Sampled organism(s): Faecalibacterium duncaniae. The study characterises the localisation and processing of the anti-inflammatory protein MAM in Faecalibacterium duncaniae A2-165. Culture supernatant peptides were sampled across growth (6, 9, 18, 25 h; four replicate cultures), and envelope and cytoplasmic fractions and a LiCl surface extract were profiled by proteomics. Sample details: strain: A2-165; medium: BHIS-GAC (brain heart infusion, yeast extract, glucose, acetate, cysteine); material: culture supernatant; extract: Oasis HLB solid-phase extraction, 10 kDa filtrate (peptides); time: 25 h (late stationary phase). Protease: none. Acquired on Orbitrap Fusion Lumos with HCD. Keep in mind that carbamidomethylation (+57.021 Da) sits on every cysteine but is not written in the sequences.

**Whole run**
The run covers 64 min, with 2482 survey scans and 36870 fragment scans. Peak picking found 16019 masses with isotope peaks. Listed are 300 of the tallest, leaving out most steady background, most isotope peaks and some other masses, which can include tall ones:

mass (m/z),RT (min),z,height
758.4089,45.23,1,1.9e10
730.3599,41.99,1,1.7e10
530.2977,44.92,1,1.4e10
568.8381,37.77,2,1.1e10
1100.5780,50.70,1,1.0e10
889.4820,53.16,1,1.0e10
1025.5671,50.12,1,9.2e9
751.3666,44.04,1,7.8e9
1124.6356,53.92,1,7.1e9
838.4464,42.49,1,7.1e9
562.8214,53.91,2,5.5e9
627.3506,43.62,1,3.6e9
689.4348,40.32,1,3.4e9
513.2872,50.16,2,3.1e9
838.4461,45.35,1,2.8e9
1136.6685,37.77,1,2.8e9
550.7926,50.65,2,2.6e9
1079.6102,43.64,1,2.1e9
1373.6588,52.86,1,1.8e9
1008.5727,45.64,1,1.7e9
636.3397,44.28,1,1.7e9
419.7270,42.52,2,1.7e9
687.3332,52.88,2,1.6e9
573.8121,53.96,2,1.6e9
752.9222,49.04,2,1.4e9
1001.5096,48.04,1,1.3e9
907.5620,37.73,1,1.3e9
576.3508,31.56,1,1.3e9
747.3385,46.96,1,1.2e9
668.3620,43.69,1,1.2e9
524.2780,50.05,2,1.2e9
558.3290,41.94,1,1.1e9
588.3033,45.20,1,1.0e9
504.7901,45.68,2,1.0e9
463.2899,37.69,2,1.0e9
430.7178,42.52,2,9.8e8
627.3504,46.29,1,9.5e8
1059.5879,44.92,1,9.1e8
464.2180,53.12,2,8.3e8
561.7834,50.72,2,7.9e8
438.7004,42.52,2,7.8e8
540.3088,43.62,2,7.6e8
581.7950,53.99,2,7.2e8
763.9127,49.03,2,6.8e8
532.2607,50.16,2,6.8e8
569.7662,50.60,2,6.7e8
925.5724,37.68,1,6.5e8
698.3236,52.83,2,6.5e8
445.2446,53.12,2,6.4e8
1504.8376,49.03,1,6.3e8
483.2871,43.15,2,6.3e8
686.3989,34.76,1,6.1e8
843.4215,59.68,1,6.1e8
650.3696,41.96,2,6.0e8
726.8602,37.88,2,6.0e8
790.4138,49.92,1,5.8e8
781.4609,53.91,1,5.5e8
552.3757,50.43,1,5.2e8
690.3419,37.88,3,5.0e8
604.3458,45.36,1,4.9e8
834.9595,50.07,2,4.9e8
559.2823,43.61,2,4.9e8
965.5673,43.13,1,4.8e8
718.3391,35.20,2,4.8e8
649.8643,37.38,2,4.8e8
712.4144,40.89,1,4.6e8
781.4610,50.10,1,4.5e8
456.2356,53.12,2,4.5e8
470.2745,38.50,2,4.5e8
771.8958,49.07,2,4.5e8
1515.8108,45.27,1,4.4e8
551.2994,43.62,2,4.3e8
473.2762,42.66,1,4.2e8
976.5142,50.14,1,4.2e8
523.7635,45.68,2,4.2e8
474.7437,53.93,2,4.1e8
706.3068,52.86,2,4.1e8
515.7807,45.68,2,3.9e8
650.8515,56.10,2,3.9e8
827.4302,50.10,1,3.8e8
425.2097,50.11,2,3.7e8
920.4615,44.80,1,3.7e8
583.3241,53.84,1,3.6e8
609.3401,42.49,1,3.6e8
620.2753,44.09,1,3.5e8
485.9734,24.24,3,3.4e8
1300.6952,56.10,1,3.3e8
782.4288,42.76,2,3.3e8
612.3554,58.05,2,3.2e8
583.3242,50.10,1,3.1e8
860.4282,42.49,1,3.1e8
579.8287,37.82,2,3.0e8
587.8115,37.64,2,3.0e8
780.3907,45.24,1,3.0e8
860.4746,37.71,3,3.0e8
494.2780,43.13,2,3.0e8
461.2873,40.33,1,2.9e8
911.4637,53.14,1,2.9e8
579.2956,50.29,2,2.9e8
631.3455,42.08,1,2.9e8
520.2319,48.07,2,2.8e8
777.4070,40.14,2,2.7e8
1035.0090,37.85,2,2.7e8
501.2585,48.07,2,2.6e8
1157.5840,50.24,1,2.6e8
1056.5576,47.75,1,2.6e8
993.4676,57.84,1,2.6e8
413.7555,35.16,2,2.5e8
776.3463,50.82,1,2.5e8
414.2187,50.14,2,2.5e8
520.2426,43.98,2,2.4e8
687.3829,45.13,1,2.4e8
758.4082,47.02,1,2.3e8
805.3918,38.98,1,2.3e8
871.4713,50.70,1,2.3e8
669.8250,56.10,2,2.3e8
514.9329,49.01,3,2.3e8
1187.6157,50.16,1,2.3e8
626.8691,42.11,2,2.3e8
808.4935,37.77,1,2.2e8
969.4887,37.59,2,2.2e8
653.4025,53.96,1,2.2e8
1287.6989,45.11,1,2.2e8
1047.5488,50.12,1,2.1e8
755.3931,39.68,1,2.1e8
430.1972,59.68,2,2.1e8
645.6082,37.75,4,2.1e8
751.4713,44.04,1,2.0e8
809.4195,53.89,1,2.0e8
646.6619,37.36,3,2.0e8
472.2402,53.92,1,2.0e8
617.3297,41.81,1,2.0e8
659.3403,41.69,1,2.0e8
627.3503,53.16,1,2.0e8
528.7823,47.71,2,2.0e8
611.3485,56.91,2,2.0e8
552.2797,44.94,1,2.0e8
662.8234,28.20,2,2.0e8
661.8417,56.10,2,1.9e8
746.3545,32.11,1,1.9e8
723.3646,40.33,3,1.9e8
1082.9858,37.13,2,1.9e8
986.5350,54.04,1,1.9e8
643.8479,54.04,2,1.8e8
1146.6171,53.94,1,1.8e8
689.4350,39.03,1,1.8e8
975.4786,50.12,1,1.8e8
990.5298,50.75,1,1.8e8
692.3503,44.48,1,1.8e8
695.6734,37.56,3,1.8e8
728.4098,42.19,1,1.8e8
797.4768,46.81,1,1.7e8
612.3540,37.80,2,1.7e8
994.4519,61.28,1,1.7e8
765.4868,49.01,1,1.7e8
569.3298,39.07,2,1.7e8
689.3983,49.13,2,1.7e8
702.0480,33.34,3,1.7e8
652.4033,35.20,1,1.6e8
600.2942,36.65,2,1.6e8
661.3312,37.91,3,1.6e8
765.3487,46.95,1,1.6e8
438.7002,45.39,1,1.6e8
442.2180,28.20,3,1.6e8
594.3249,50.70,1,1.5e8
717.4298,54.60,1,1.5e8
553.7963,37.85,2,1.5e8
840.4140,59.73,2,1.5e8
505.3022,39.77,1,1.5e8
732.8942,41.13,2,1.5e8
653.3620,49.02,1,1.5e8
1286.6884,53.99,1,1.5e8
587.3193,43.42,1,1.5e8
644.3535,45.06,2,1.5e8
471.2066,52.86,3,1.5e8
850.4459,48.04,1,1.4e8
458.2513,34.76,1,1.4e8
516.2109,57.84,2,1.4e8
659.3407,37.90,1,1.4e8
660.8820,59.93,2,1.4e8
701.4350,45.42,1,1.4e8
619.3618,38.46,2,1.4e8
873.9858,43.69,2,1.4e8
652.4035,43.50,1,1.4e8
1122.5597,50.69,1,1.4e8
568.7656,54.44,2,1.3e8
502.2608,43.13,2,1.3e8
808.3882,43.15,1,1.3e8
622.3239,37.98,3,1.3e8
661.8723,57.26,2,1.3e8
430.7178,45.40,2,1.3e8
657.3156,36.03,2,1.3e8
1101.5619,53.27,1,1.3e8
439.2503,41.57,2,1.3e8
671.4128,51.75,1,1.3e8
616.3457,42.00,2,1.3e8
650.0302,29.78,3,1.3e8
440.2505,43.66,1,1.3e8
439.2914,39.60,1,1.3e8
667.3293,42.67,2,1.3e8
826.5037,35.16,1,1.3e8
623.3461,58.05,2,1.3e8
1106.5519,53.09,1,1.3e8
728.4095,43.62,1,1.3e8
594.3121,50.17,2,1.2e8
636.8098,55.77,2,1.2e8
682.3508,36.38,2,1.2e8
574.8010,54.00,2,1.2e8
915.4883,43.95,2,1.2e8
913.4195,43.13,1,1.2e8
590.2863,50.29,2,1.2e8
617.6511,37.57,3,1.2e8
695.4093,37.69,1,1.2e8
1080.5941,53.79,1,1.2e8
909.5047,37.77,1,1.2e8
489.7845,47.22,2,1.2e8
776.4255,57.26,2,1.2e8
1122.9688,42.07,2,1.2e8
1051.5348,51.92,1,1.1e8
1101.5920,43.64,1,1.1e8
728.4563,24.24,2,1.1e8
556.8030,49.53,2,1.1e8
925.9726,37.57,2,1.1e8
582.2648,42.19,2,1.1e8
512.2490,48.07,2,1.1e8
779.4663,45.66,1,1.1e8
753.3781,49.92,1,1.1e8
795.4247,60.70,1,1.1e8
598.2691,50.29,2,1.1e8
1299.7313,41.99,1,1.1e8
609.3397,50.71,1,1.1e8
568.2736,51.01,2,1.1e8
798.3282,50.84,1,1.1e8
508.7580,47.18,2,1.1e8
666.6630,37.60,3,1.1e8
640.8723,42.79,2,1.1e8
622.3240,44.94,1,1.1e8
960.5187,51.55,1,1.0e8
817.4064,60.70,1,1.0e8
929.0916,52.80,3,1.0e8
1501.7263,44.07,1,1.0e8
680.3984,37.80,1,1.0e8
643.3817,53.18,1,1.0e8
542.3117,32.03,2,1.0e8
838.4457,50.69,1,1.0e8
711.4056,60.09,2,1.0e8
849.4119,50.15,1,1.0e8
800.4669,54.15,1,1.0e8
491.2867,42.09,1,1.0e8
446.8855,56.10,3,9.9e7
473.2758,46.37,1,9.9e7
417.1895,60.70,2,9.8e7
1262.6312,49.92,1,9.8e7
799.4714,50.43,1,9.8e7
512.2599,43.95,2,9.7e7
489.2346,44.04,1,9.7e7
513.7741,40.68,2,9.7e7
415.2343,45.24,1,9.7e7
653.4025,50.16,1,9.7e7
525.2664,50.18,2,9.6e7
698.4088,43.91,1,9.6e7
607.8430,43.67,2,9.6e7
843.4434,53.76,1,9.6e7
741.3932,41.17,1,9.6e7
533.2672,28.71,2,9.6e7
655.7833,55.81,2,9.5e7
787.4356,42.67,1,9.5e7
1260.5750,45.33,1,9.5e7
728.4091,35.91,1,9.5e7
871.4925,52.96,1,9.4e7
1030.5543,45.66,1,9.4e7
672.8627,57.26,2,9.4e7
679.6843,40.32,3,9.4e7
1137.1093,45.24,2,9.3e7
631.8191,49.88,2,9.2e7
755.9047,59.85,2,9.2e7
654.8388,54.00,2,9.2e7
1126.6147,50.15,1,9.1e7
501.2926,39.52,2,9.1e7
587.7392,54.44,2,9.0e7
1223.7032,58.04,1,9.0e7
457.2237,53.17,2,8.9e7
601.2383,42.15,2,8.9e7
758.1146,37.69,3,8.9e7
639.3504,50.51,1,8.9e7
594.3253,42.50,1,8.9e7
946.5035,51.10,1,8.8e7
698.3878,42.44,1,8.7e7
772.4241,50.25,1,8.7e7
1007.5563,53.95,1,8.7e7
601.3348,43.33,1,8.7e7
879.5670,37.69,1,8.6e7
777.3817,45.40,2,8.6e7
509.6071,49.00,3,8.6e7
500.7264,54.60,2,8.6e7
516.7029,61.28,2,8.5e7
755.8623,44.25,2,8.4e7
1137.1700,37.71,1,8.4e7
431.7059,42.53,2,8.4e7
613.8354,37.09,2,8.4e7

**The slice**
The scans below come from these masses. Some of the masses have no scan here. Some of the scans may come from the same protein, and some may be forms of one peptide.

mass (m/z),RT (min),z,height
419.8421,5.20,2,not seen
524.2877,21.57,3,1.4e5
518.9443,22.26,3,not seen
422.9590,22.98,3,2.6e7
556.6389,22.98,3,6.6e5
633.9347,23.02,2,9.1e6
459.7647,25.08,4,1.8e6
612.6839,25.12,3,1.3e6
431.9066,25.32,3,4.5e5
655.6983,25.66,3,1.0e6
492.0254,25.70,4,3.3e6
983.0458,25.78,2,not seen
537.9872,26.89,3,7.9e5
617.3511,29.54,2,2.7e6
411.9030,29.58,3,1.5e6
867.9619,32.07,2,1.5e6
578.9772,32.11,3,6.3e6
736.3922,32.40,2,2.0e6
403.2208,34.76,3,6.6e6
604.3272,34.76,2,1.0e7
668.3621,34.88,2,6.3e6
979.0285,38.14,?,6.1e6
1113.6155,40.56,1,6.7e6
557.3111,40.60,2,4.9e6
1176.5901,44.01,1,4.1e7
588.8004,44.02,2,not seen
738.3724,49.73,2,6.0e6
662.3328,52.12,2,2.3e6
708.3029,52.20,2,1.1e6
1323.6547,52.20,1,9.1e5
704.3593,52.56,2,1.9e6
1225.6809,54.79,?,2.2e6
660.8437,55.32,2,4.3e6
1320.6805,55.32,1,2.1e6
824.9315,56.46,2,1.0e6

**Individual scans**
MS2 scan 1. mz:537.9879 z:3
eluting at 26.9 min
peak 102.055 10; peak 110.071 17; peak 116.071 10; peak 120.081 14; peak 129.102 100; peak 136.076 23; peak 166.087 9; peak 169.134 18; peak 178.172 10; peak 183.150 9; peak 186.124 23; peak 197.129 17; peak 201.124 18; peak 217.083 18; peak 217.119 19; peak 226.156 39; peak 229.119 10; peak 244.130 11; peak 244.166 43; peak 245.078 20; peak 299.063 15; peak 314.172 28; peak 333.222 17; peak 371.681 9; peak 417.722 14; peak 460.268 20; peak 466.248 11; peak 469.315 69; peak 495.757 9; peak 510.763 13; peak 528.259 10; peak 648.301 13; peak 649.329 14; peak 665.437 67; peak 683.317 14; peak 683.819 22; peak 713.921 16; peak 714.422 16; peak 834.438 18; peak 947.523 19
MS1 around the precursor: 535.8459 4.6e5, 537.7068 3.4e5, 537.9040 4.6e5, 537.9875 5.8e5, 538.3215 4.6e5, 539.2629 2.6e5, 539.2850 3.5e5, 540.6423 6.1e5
Assignment: GKLEYKDIPVPKPK, very likely, 90%
Source protein: Alcohol dehydrogenase 1 (ADH1, P00330, Saccharomyces cerevisiae), a common contaminant
Peak annotations:
129.102,y1-18
469.315,y4
665.437,y6
244.166,y2
226.156,y2-18
136.076,Imm-Y
186.124,b2
947.523,b8
834.438,b7
333.222,y6^2
714.422,y12^2 M+1
713.921,y12^2
417.722,b7^2
102.055,Imm-E

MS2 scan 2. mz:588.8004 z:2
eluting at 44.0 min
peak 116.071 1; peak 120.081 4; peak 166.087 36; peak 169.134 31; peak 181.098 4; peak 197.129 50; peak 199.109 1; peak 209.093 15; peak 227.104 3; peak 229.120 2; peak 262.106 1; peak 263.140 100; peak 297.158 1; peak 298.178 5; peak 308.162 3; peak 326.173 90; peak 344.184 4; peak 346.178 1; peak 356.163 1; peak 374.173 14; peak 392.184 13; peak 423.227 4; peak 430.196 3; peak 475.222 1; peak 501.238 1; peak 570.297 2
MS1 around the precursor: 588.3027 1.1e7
Assignment: FGTIGIGTPAQD, toss-up, 60%
Source protein: Pepsin A (PGA, P00791, Sus scrofa), a common contaminant, if the peptide is right
Peak annotations:
120.081,Imm-F
430.196,y4
262.106,y2

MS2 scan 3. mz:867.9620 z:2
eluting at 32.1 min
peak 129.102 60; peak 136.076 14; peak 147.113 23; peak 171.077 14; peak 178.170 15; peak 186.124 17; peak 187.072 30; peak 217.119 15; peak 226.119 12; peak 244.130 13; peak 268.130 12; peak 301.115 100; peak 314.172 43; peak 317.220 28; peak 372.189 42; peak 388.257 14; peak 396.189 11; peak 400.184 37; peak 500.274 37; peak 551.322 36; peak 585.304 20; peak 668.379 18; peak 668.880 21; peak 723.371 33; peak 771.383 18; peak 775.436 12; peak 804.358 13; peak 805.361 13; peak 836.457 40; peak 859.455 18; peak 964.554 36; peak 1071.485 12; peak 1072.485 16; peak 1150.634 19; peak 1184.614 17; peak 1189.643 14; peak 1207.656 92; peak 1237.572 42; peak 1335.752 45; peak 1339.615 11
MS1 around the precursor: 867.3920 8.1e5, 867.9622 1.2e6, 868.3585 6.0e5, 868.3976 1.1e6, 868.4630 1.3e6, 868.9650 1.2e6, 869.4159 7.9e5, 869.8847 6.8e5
Assignment: GENVKGWKIGDYAGIK, near certain, 99%
Source protein: Alcohol dehydrogenase 1 (ADH1, P00330, Saccharomyces cerevisiae), a common contaminant
Peak annotations:
301.115,b3
1207.656,y11
129.102,y1-18
1335.752,y12
372.189,a4
836.457,y8
400.184,b4
964.554,y9
551.322,y5
723.371,y7
187.072,b2
317.220,y3
147.113,y1
668.880,y12^2 M+1
585.304,b6
1150.634,y10
771.383,b7
668.379,y12^2
859.455,precursor-17^2
186.124,internal KG
1184.614,b11
388.257,y4
136.076,Imm-Y
1189.643,y11-18

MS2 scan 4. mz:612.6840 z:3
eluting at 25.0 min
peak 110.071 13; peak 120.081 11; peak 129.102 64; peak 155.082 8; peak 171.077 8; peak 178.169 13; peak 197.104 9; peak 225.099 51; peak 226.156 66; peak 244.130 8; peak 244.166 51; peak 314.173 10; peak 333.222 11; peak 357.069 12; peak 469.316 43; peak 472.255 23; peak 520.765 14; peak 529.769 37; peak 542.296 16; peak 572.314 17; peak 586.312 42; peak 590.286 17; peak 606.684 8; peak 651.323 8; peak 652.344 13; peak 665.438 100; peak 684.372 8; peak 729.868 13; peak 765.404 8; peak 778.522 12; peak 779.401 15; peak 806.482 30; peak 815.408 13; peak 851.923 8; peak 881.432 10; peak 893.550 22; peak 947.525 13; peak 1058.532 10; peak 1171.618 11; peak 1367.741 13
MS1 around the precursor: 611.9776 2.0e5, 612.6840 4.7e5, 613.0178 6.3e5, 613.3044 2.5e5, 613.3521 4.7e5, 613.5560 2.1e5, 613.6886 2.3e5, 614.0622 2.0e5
Against scan 1, the neutral mass is about 224.09 Da heavier. The peaks in common include that scan's y2, y4, y6 and y6^2. Moved by the same mass, divided by the ion's charge: scan 1's b7 to 1058.532 (b9 here), b7^2 to 529.769 (b9^2 here), b8 to 1171.618 (b10 here).
Assignment: SHGKLEYKDIPVPKPK, near certain, 99%
Source protein: Alcohol dehydrogenase 1 (ADH1, P00330, Saccharomyces cerevisiae), a common contaminant
Peak annotations:
665.438,y6
226.156,y2-18
129.102,y1-18
225.099,b2
244.166,y2
469.316,y4
586.312,b10^2
529.769,b9^2
806.482,y14^2
472.255,b8^2
893.550,y8
520.765,b9-18^2
1367.741,b12
815.408,b7
110.071,Imm-H
652.344,b6
778.522,y7
333.222,y6^2
1171.618,b10
1058.532,b9
197.104,a2
606.684,precursor-18^3
244.130,internal KD
684.372,b12^2

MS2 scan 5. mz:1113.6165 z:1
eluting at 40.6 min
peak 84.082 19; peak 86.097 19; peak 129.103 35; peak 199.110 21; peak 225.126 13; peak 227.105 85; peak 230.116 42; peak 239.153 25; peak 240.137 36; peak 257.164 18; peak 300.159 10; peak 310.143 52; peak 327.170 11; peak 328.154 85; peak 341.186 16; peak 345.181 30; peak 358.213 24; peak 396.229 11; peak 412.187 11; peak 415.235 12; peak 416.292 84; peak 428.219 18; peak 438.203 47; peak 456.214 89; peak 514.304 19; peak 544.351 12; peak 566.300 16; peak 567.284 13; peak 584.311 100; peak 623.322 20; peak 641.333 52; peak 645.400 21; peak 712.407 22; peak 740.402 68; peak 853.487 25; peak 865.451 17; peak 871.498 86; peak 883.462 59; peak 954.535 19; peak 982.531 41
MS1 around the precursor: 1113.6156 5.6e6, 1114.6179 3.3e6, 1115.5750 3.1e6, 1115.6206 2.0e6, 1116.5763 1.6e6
Assignment: (ac)-SIPETQKGVI, near certain, 98%
Source protein: Alcohol dehydrogenase 1 (ADH1, P00330, Saccharomyces cerevisiae), a common contaminant
Peak annotations:
584.311,internal PETQK
456.214,internal PETQ
871.498,y8
328.154,internal PET
416.292,y4
883.462,b8
310.143,internal PET-18
641.333,internal PETQKG
982.531,b9
853.487,y8-18
358.213,internal TQK
645.400,y6
954.535,a9
86.097,Imm-L/I
84.082,Imm-K-17
865.451,b8-18
544.351,y5
415.235,internal TQKG

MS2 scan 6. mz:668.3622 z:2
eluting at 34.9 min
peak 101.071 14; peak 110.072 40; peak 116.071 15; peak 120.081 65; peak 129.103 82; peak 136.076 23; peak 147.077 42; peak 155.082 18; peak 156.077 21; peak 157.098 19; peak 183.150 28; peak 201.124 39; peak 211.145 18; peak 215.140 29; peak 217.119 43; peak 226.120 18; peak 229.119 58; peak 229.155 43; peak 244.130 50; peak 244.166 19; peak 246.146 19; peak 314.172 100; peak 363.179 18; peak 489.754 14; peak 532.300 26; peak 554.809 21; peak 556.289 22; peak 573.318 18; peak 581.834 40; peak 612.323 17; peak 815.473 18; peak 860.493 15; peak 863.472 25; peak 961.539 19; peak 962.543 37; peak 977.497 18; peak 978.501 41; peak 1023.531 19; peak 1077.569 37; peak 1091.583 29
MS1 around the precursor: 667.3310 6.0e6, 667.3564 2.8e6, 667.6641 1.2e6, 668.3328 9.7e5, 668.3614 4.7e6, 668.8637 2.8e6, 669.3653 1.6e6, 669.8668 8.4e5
Assignment: IDFTKEKDIVGA, very likely, 90%
Source protein: Alcohol dehydrogenase 1 (ADH1, P00330, Saccharomyces cerevisiae), a common contaminant
Peak annotations:
120.081,Imm-F
229.119,b2
147.077,y2
201.124,a2
246.146,y3
977.497,b8

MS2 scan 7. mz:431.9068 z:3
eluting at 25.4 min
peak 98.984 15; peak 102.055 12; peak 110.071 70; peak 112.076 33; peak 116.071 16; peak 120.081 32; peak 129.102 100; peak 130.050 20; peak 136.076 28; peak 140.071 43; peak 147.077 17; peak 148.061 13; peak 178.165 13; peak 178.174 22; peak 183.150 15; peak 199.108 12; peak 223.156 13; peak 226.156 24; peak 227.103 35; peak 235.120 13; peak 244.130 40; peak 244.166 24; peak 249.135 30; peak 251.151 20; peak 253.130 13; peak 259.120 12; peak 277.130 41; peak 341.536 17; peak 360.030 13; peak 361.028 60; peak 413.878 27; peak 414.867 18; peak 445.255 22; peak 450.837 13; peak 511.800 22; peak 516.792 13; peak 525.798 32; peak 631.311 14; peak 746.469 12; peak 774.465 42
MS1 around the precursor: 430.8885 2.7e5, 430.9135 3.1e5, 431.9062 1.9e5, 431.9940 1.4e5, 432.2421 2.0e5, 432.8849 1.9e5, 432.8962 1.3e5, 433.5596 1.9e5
Assignment: unidentified

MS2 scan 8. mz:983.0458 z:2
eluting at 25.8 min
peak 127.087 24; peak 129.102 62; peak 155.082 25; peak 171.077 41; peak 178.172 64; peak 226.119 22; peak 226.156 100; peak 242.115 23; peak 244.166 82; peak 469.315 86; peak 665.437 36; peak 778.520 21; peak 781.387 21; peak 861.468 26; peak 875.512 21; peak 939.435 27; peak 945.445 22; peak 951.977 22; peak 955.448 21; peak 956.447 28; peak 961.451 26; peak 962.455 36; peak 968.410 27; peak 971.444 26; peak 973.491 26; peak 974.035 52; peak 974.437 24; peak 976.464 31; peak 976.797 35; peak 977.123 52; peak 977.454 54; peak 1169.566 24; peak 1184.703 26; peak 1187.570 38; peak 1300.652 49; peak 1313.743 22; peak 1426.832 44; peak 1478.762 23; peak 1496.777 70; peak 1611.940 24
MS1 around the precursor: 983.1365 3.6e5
Against scan 4, the neutral mass is about 129.05 Da heavier. Shared peaks include that scan's y2, y4, y6 and y7. Shifted by that mass: that scan's b6 to 781.387 (b7 here), b9 to 1187.570 (b10 here), b10 to 1300.652 (b11 here), b12 to 1496.777 (b13 here).
Assignment: ESHGKLEYKDIPVPKPK, near certain, 99%
Source protein: Alcohol dehydrogenase 1 (ADH1, P00330, Saccharomyces cerevisiae), a common contaminant
Peak annotations:
226.156,y2-18
469.315,y4
244.166,y2
1496.777,b13
129.102,y1-18
974.035,precursor-18^2
1300.652,b11
1426.832,y12
1187.570,b10
665.437,y6
1184.703,y10
861.468,b15^2
1611.940,y14
1169.566,b10-18
1478.762,b13-18
1313.743,y11
781.387,b7
778.520,y7

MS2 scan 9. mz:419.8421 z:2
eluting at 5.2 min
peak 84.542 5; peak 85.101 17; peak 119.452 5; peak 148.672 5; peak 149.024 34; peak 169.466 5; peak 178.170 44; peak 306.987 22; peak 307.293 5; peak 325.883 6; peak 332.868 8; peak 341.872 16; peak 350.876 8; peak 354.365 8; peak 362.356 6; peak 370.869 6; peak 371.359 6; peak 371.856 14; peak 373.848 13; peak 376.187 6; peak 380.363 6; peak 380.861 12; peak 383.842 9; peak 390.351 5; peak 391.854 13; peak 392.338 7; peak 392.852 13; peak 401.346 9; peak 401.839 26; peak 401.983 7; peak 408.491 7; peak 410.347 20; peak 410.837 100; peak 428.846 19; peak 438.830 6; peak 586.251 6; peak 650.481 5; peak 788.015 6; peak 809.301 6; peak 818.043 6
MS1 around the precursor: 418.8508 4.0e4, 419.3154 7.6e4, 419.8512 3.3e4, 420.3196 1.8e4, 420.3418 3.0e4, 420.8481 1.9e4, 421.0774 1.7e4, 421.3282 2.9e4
Assignment: no reliable match

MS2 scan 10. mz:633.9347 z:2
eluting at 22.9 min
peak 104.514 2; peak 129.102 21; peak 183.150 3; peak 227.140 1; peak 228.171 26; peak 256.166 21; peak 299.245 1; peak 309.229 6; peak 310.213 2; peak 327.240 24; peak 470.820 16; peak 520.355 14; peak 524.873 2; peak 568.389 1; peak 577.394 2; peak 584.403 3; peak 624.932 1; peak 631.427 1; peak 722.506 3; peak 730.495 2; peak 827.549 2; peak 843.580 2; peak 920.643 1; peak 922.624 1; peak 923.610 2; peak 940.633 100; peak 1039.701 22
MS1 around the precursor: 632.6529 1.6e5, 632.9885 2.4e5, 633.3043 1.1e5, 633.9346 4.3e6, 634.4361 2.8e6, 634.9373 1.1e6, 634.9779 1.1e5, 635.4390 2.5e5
Assignment: VKVPLVRKKSL, near certain, 99%
Source protein: Pepsin A (PGA, P00791, Sus scrofa), a common contaminant
Peak annotations:
940.633,y8
228.171,b2
327.240,b3
1039.701,y9
470.820,y8^2
520.355,y9^2
309.229,b3-18
584.403,y10^2
722.506,internal PLVRKK
524.873,b9^2
310.213,b3-17
843.580,y7
923.610,y8-17
730.495,y6
631.427,y5
624.932,precursor-18^2
299.245,a3
920.643,b8
568.389,b10^2
922.624,y8-18

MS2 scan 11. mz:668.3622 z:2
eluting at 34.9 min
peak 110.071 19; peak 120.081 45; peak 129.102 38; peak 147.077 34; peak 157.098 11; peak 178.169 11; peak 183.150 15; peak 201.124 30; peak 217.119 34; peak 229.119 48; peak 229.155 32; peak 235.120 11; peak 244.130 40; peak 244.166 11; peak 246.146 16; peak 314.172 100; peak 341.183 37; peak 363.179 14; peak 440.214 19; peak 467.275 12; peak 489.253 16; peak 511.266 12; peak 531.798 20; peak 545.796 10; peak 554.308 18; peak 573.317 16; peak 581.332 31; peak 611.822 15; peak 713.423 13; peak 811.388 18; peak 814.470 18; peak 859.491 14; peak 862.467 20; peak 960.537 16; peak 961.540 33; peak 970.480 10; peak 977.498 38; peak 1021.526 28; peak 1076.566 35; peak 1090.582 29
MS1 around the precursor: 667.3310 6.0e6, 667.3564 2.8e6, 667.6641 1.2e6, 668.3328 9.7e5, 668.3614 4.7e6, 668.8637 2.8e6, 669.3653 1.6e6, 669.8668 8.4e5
Same precursor as scan 6 and at about the same time. The peaks in common include that scan's b2, b8, y2 and y3.
Assignment: IDFTKEKDIVGA, near certain, 99%
Source protein: Alcohol dehydrogenase 1 (ADH1, P00330, Saccharomyces cerevisiae), a common contaminant
Peak annotations:
229.119,b2
120.081,Imm-F
977.498,b8
147.077,y2
201.124,a2
1090.582,b9
862.467,b7
554.308,y10^2
960.537,y9
246.146,y3
489.253,b8^2
611.822,y11^2
859.491,y8
545.796,b9^2

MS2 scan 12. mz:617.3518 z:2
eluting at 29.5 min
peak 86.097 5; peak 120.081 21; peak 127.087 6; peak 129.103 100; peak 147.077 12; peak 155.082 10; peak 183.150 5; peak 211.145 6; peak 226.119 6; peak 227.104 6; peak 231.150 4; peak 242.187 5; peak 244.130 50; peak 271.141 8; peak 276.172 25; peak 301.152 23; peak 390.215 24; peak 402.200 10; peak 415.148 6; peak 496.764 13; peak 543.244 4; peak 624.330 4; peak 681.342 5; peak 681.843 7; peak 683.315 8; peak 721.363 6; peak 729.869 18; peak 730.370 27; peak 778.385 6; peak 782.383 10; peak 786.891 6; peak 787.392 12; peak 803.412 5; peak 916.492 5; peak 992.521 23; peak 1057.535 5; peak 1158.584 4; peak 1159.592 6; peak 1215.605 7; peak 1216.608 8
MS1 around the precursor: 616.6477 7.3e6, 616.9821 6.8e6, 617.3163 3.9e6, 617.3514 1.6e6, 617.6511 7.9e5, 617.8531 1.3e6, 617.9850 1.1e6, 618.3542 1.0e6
Assignment: KLPLVGGHEGAGV, very likely, 90%
Source protein: Alcohol dehydrogenase 1 (ADH1, P00330, Saccharomyces cerevisiae), a common contaminant
Peak annotations:
992.521,y11
496.764,y11^2
782.383,y9
683.315,y8
86.097,Imm-L/I
242.187,b2

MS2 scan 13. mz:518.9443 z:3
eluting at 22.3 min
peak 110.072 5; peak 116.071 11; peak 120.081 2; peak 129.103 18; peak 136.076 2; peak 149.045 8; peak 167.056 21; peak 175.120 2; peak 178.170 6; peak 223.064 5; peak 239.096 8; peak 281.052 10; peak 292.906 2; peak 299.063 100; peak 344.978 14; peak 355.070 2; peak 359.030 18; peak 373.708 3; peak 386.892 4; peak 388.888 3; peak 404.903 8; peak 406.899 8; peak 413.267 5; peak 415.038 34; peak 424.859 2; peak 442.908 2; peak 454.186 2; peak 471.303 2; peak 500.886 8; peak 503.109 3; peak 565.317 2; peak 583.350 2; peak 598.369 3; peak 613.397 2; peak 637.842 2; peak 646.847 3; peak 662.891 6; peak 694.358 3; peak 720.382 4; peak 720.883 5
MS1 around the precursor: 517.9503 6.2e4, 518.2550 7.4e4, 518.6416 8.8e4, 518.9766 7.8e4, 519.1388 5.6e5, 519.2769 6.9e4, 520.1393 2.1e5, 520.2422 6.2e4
Assignment: KTHKHNPASKYFP, very likely, 90%
Source protein: Pepsin A (PGA, P00791, Sus scrofa), a common contaminant
Peak annotations:
116.071,y1
110.072,Imm-H
720.883,b12^2 M+1
720.382,b12^2
373.708,b6^2
646.847,b11^2
694.358,y6-18
136.076,Imm-Y
637.842,b11-18^2
120.081,Imm-F
565.317,b10^2

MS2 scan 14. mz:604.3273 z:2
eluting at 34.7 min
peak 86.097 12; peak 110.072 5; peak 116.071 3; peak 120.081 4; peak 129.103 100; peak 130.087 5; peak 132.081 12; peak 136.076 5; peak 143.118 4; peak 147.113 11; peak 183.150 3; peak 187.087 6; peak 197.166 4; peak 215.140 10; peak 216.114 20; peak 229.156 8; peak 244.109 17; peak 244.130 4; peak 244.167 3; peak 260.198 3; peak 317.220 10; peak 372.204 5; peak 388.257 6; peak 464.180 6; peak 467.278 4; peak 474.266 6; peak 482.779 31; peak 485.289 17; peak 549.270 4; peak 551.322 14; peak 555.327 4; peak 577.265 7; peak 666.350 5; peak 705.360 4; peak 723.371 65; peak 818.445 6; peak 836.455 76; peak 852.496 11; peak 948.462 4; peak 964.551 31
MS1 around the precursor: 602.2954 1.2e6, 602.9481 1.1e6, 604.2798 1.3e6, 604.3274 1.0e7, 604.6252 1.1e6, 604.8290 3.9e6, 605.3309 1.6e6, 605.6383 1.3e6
Against scan 3, this peptide measures about 527.27 Da lighter. The peaks in common include scan 3's y1, y3, y4, y5, y7, y8 and y9. Shifted by that mass: that scan's b7 to 244.109 (b2 here).
Assignment: GWKIGDYAGIK, near certain, 99%
Source protein: Alcohol dehydrogenase 1 (ADH1, P00330, Saccharomyces cerevisiae), a common contaminant
Peak annotations:
129.103,y1-18
836.455,y8
723.371,y7
482.779,y9^2
964.551,y9
216.114,a2
244.109,b2
485.289,b4
551.322,y5
86.097,Imm-L/I
147.113,y1
317.220,y3
818.445,y8-18
474.266,y9-17^2
388.257,y4
666.350,y6
372.204,b3
130.087,y1-17
136.076,Imm-Y
705.360,y7-18
948.462,b9
467.278,b4-18
260.198,y2

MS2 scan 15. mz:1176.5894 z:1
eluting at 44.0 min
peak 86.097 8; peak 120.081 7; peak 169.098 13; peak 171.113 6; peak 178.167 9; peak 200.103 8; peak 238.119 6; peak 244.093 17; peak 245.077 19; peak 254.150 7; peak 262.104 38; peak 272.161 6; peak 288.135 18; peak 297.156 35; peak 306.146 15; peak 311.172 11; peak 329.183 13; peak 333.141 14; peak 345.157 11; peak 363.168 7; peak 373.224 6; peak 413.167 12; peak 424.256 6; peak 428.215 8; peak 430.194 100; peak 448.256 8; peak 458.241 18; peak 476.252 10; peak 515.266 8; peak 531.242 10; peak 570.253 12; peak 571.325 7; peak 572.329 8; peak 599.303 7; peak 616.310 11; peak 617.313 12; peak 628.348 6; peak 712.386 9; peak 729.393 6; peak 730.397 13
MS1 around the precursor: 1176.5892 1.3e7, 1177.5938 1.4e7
Assignment: FGTIGIGTPAQD, near certain, 98%
Source protein: Pepsin A (PGA, P00791, Sus scrofa), a common contaminant
Peak annotations:
430.194,y4
262.104,y2
297.156,internal PAQ
244.093,y2-18
306.146,b3
333.141,y3
329.183,internal GTIG
169.098,internal PA
570.253,y6-18
476.252,b5
531.242,y5
86.097,Imm-L/I
200.103,internal AQ
448.256,a5
254.150,internal GTI-18
120.081,Imm-F
571.325,b6-18
729.393,b8-18
171.113,internal IG
272.161,internal GTI
628.348,b7-18

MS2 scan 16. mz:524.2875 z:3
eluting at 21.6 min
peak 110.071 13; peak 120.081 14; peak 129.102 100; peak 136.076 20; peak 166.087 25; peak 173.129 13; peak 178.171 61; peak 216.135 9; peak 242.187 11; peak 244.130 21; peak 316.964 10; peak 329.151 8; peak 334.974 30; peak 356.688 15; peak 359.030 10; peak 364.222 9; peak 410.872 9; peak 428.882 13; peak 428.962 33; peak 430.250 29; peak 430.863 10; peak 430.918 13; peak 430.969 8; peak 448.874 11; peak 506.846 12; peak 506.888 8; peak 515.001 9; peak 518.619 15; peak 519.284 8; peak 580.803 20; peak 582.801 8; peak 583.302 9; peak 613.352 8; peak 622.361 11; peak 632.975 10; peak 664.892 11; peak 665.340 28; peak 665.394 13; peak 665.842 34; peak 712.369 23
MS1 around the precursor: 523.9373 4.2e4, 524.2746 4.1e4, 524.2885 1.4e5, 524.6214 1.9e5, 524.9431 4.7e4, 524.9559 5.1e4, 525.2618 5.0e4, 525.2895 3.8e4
Assignment: LKTHKHNPASKYF, very likely, 90%
Source protein: Pepsin A (PGA, P00791, Sus scrofa), a common contaminant
Peak annotations:
665.842,y11^2 M+1
430.250,b7^2
665.340,y11^2
166.087,y1
712.369,y6
136.076,Imm-Y
518.619,precursor-17^3
356.688,y6^2
120.081,Imm-F
110.071,Imm-H
242.187,b2
364.222,b6-18^2
329.151,y2
613.352,b11-17^2

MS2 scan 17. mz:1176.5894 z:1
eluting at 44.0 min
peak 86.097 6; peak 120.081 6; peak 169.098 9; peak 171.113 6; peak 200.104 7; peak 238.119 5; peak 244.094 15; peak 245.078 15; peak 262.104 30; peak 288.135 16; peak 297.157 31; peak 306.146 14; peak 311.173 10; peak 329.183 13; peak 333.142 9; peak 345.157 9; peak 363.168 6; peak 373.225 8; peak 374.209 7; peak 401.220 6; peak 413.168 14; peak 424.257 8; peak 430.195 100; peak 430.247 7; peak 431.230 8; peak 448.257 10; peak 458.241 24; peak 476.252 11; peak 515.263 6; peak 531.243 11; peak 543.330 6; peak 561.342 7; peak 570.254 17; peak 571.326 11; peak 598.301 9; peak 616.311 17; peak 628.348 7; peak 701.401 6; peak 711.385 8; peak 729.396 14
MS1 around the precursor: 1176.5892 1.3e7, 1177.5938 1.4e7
Same precursor as scan 15 and at about the same time. The peaks in common include that scan's b3, b5, y2, y3, y4 and y5.
Assignment: FGTIGIGTPAQD, near certain, 99%
Source protein: Pepsin A (PGA, P00791, Sus scrofa), a common contaminant
Peak annotations:
430.195,y4
297.157,internal PAQ
262.104,y2
570.254,y6-18
244.094,y2-18
306.146,b3
729.396,b8-18
329.183,internal GTIG
531.243,y5
571.326,b6-18
476.252,b5
448.257,a5
333.142,y3
169.098,internal PA
200.104,internal AQ
628.348,b7-18
120.081,Imm-F
86.097,Imm-L/I
171.113,internal IG

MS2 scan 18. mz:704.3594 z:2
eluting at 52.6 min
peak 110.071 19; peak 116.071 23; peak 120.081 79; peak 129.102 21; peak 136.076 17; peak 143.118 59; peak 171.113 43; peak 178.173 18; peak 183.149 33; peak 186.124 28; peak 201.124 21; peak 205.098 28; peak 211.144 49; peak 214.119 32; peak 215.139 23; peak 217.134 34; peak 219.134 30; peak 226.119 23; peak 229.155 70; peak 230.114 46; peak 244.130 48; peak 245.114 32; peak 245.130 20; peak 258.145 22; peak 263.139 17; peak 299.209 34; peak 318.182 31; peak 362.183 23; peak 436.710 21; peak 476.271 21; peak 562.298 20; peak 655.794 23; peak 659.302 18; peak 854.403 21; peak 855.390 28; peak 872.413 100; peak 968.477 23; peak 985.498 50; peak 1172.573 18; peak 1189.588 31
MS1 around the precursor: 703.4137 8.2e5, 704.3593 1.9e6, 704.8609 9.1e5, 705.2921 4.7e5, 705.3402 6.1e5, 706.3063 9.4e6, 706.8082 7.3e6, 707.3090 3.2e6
Assignment: VGGISDTNQIFGLS, very likely, 90%
Source protein: Pepsin A (PGA, P00791, Sus scrofa), a common contaminant
Peak annotations:
872.413,b9
120.081,Imm-F
985.498,b10
214.119,b3
318.182,internal IFG
1189.588,b12
219.134,y2
186.124,a3
855.390,b9-17
968.477,b10-17
258.145,y3-18
854.403,b9-18
129.102,a2
201.124,y2-18

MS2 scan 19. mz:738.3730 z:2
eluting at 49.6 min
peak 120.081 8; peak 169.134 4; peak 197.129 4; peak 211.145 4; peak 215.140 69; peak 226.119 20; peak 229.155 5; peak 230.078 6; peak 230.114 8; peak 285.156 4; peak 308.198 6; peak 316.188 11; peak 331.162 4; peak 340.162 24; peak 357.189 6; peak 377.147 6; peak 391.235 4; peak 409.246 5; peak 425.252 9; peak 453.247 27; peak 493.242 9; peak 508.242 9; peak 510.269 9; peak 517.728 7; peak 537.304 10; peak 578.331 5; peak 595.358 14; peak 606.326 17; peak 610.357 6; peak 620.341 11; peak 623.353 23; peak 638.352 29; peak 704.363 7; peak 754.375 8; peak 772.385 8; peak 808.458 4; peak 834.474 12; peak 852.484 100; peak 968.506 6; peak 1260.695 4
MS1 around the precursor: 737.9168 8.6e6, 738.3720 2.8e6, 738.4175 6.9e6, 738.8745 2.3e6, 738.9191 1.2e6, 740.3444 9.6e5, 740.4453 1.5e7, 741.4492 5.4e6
Assignment: PSISASGATPVFDNL, toss-up, 60%
Source protein: Pepsin A (PGA, P00791, Sus scrofa), a common contaminant, if the peptide is right
Peak annotations:
508.242,y4
120.081,Imm-F
754.375,b9-18
772.385,b9
704.363,y6
968.506,b11

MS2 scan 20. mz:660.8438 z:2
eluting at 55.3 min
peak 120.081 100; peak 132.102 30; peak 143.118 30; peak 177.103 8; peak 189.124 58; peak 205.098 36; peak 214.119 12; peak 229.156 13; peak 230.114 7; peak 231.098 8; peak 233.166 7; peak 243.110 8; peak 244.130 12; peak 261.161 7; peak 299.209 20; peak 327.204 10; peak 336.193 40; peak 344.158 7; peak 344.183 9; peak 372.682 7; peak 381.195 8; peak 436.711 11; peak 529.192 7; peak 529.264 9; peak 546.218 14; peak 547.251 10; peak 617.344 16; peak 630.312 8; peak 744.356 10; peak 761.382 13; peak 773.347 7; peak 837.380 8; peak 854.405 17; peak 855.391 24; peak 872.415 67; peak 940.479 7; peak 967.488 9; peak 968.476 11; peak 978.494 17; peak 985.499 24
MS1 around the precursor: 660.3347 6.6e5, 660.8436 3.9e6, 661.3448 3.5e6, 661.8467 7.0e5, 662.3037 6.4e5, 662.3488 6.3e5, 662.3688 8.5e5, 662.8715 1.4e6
Against scan 18, this peptide measures about 87.03 Da lighter. Shared peaks include that scan's b3, b9 and b10. Moved by the same mass: that scan's y2 to 132.102 (y1 here).
Assignment: VGGISDTNQIFGL, near certain, 99%
Source protein: Pepsin A (PGA, P00791, Sus scrofa), a common contaminant
Peak annotations:
120.081,Imm-F
872.415,b9
189.124,y2
336.193,y3
205.098,internal FG
132.102,y1
855.391,b9-17
985.499,b10
299.209,a4
854.405,b9-18
214.119,b3
968.476,b10-17
744.356,b8
327.204,b4
529.264,b6
967.488,b10-18
630.312,b7
243.110,internal NQ
177.103,internal FG-28
344.158,internal TNQ
261.161,internal IF
233.166,internal IF-28

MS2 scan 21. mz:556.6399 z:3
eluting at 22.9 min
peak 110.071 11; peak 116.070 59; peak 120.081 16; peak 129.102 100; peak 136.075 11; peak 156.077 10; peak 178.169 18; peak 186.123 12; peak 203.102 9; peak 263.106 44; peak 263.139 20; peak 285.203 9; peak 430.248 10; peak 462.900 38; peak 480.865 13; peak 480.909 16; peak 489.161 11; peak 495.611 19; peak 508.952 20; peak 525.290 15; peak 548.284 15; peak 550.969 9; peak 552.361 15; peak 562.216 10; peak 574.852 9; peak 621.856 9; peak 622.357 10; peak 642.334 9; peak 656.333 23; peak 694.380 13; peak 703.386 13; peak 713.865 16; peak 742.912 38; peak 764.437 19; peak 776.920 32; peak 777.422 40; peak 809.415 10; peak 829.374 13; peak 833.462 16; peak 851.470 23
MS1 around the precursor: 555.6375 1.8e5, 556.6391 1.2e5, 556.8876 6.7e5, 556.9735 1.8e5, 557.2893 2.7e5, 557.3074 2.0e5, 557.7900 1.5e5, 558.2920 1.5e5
Compared with scan 16, the neutral mass is about 97.06 Da heavier. Recurring here: that scan's b7^2. Moved by the same mass, divided by the ion's charge: scan 16's y1 to 263.139 (y2 here), y6 to 809.415 (y7 here), y11^2 to 713.865 (y12^2 here).
Assignment: LKTHKHNPASKYFP, very likely, 90%
Source protein: Pepsin A (PGA, P00791, Sus scrofa), a common contaminant
Peak annotations:
116.070,y1
777.422,b13^2 M+1
776.920,b13^2
263.139,y2
120.081,Imm-F
713.865,y12^2
703.386,b12^2
694.380,b12-18^2
110.071,Imm-H
136.075,Imm-Y
809.415,y7
430.248,b7^2
622.357,b11^2 M+1
621.856,b11^2

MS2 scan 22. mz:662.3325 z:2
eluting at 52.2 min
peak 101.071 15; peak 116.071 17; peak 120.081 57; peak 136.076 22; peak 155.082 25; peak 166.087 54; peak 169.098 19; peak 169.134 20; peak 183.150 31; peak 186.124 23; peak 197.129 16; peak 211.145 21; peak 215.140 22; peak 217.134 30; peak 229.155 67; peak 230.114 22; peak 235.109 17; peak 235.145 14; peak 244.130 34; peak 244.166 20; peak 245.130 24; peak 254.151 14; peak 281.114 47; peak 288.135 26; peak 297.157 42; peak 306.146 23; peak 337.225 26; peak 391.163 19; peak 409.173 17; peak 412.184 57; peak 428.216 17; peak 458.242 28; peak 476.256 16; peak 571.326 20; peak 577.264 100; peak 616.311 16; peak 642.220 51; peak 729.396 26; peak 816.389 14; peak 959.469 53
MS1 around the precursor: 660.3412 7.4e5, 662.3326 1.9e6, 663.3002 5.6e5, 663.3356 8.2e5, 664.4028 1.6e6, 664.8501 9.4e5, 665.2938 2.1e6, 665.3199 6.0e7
Compared with scan 15, this peptide measures about 147.07 Da heavier. Recurring here: that scan's b3 and b5. Shifted by that mass: scan 15's y2 to 409.173 (y3 here), y4 to 577.264 (y5 here).
Assignment: FGTIGIGTPAQDF, near certain, 99%
Source protein: Pepsin A (PGA, P00791, Sus scrofa), a common contaminant
Peak annotations:
577.264,y5
120.081,Imm-F
412.184,internal PAQD
166.087,y1
281.114,y2
297.157,internal PAQ
458.242,b5-18
288.135,b3-18
729.396,b8-18
306.146,b3
571.326,b6-18
391.163,y3-18
409.173,y3
476.256,b5
101.071,Imm-Q

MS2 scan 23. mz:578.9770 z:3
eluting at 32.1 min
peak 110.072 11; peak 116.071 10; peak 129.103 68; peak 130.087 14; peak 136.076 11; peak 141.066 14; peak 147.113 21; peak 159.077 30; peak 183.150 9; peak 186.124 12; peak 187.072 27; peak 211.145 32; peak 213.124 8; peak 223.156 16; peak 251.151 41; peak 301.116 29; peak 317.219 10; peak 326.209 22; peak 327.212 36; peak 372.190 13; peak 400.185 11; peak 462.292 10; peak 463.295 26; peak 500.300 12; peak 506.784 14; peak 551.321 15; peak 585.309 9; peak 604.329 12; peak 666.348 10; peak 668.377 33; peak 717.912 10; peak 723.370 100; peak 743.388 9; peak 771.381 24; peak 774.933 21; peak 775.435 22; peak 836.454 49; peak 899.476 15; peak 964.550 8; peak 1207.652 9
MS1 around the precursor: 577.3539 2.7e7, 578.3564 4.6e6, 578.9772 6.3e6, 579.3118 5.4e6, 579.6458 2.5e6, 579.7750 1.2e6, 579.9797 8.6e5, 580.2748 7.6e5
The same neutral mass as scan 3, at another charge and at about the same time. Shared peaks include that scan's y1, y3, y5, y7, y8, y9, y11 and y12^2.
Assignment: GENVKGWKIGDYAGIK, near certain, 99%
Source protein: Alcohol dehydrogenase 1 (ADH1, P00330, Saccharomyces cerevisiae), a common contaminant
Peak annotations:
723.370,y7
129.103,y1-18
836.454,y8
668.377,y12^2
159.077,a2
301.116,b3
187.072,b2
771.381,b7
775.435,y14^2 M+1
147.113,y1
774.933,y14^2
899.476,b8
551.321,y5
506.784,b9^2
130.087,y1-17
372.190,a4
604.329,y11^2
186.124,internal KG
500.300,internal KGWK
400.185,b4
136.076,Imm-Y
666.348,y6
717.912,y13^2
317.219,y3
743.388,a7
1207.652,y11
964.550,y9

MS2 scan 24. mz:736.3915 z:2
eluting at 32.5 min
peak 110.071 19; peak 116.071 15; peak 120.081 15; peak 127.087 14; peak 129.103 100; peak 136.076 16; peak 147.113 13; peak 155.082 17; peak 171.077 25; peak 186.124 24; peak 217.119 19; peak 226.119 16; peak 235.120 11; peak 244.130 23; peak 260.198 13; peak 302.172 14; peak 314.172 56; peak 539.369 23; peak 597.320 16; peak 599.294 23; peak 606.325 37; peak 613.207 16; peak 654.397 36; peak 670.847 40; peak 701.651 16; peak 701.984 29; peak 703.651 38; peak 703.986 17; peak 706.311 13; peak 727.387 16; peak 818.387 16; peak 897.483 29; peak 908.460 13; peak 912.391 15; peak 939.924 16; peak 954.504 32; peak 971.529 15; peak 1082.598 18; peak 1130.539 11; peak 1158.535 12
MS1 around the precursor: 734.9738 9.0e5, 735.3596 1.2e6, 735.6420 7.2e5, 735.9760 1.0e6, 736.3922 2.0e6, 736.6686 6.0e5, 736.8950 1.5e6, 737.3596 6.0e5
Assignment: RVLGIDGGEGKEEL, near certain, 99%
Source protein: Alcohol dehydrogenase 1 (ADH1, P00330, Saccharomyces cerevisiae), a common contaminant
Peak annotations:
670.847,b13^2
606.325,b12^2
654.397,b6
954.504,b10
897.483,b9
539.369,b5
1082.598,b11
597.320,b12-18^2
818.387,y8
727.387,precursor-18^2

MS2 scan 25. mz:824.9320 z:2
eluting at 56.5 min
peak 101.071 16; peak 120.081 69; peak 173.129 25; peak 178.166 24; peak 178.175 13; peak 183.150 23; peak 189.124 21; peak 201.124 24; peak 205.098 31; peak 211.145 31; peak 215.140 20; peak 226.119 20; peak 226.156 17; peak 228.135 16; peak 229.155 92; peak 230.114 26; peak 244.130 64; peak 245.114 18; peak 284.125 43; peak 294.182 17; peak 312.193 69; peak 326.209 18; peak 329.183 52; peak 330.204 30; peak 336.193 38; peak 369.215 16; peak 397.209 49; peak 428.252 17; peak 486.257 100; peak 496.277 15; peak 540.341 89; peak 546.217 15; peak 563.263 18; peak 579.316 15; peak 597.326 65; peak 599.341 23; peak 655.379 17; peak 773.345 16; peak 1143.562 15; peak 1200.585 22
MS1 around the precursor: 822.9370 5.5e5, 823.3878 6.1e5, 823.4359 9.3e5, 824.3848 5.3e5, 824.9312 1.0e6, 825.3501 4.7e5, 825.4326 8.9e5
Against scan 20, this peptide measures about 328.18 Da heavier. Recurring here: scan 20's y2 and y3. Moved by the same mass: that scan's b4 to 655.379 (b7 here), b9 to 1200.585 (b12 here).
Assignment: TVQVGGISDTNQIFGL, very likely, 90%
Source protein: Pepsin A (PGA, P00791, Sus scrofa), a common contaminant
Peak annotations:
120.081,Imm-F
329.183,b3
336.193,y3
173.129,a2
201.124,b2
1200.585,b12
189.124,y2
428.252,b4
655.379,b7
228.135,internal GGI
101.071,Imm-Q

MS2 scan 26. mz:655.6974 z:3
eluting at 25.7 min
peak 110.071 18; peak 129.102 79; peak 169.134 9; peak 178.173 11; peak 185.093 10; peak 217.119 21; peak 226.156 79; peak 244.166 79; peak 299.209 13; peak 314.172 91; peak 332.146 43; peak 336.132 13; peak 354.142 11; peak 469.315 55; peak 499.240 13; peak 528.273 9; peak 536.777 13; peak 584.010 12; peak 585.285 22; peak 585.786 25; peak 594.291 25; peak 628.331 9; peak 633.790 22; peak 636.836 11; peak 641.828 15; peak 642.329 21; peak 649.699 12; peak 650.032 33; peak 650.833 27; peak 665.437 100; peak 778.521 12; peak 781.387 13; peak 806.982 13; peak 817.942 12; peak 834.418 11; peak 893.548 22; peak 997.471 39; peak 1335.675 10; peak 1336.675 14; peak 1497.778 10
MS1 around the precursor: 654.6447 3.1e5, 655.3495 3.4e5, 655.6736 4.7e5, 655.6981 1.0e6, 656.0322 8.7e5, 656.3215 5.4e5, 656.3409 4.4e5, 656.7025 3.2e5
Same neutral mass as scan 8, at another charge and at about the same time. Recurring here: scan 8's b7, y2, y4, y6 and y7.
Assignment: ESHGKLEYKDIPVPKPK, very likely, 90%
Source protein: Alcohol dehydrogenase 1 (ADH1, P00330, Saccharomyces cerevisiae), a common contaminant
Peak annotations:
665.437,y6
129.102,y1-18
244.166,y2
226.156,y2-18
469.315,y4
650.032,precursor-17^3
650.833,b11^2
585.786,b10-18^2 M+1
594.291,b10^2
893.548,y8
585.285,b10-18^2
642.329,b11-18^2 M+1
110.071,Imm-H
641.828,b11-18^2
299.209,internal GKL
781.387,b7
536.777,b9^2
336.132,b3-18
649.699,precursor-18^3
778.521,y7
354.142,b3

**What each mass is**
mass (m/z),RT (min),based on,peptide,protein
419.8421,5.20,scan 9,no label,-
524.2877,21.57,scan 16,LKTHKHNPASKYF,"PGA of Sus scrofa, a contaminant"
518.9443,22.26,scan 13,KTHKHNPASKYFP,"PGA of Sus scrofa, a contaminant"
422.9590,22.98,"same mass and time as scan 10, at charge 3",VKVPLVRKKSL,"PGA of Sus scrofa, a contaminant"
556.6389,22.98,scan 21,LKTHKHNPASKYFP,"PGA of Sus scrofa, a contaminant"
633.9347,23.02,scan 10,VKVPLVRKKSL,"PGA of Sus scrofa, a contaminant"
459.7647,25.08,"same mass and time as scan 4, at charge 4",SHGKLEYKDIPVPKPK,"ADH1 of Saccharomyces cerevisiae, a contaminant"
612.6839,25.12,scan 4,SHGKLEYKDIPVPKPK,"ADH1 of Saccharomyces cerevisiae, a contaminant"
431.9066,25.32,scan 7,no label,-
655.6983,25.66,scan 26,ESHGKLEYKDIPVPKPK,"ADH1 of Saccharomyces cerevisiae, a contaminant"
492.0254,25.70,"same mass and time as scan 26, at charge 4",ESHGKLEYKDIPVPKPK,"ADH1 of Saccharomyces cerevisiae, a contaminant"
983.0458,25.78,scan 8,ESHGKLEYKDIPVPKPK,"ADH1 of Saccharomyces cerevisiae, a contaminant"
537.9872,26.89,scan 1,GKLEYKDIPVPKPK,"ADH1 of Saccharomyces cerevisiae, a contaminant"
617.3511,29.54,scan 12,KLPLVGGHEGAGV,"ADH1 of Saccharomyces cerevisiae, a contaminant"
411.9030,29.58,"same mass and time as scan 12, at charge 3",KLPLVGGHEGAGV,"ADH1 of Saccharomyces cerevisiae, a contaminant"
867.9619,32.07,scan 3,GENVKGWKIGDYAGIK,"ADH1 of Saccharomyces cerevisiae, a contaminant"
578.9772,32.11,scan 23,GENVKGWKIGDYAGIK,"ADH1 of Saccharomyces cerevisiae, a contaminant"
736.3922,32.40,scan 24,RVLGIDGGEGKEEL,"ADH1 of Saccharomyces cerevisiae, a contaminant"
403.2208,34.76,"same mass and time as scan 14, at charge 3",GWKIGDYAGIK,"ADH1 of Saccharomyces cerevisiae, a contaminant"
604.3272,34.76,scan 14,GWKIGDYAGIK,"ADH1 of Saccharomyces cerevisiae, a contaminant"
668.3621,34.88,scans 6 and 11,IDFTKEKDIVGA,"ADH1 of Saccharomyces cerevisiae, a contaminant"
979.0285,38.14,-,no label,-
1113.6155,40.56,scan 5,(ac)-SIPETQKGVI,"ADH1 of Saccharomyces cerevisiae, a contaminant"
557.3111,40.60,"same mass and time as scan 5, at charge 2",(ac)-SIPETQKGVI,"ADH1 of Saccharomyces cerevisiae, a contaminant"
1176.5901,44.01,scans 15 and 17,FGTIGIGTPAQD,"PGA of Sus scrofa, a contaminant"
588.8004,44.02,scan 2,FGTIGIGTPAQD (uncertain),"PGA of Sus scrofa, a contaminant, if the peptide is right"
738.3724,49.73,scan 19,PSISASGATPVFDNL (uncertain),"PGA of Sus scrofa, a contaminant, if the peptide is right"
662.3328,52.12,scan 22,FGTIGIGTPAQDF,"PGA of Sus scrofa, a contaminant"
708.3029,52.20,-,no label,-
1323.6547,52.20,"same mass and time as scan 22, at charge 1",FGTIGIGTPAQDF,"PGA of Sus scrofa, a contaminant"
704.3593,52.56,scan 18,VGGISDTNQIFGLS,"PGA of Sus scrofa, a contaminant"
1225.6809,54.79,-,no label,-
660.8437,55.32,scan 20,VGGISDTNQIFGL,"PGA of Sus scrofa, a contaminant"
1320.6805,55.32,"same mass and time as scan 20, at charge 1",VGGISDTNQIFGL,"PGA of Sus scrofa, a contaminant"
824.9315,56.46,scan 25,TVQVGGISDTNQIFGL,"PGA of Sus scrofa, a contaminant"

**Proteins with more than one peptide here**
- Scans 1, 3, 4, 5, 6, 8, 11, 12, 14, 23, 24 and 26: 9 peptides of Alcohol dehydrogenase 1 (ADH1, P00330, Saccharomyces cerevisiae), a common contaminant. These scans cover residues 2-11, 14-30, 60-72, 77-92, 197-210 and 220-231 of its 348 residues.
- Scans 10, 13, 15, 16, 17, 18, 20, 21, 22 and 25: 9 peptides of Pepsin A (PGA, P00791, Sus scrofa), a common contaminant. These scans cover residues 17-27, 41-54, 74-86 and 147-163 of its 385 residues. Scans 2 and 19 may belong here too.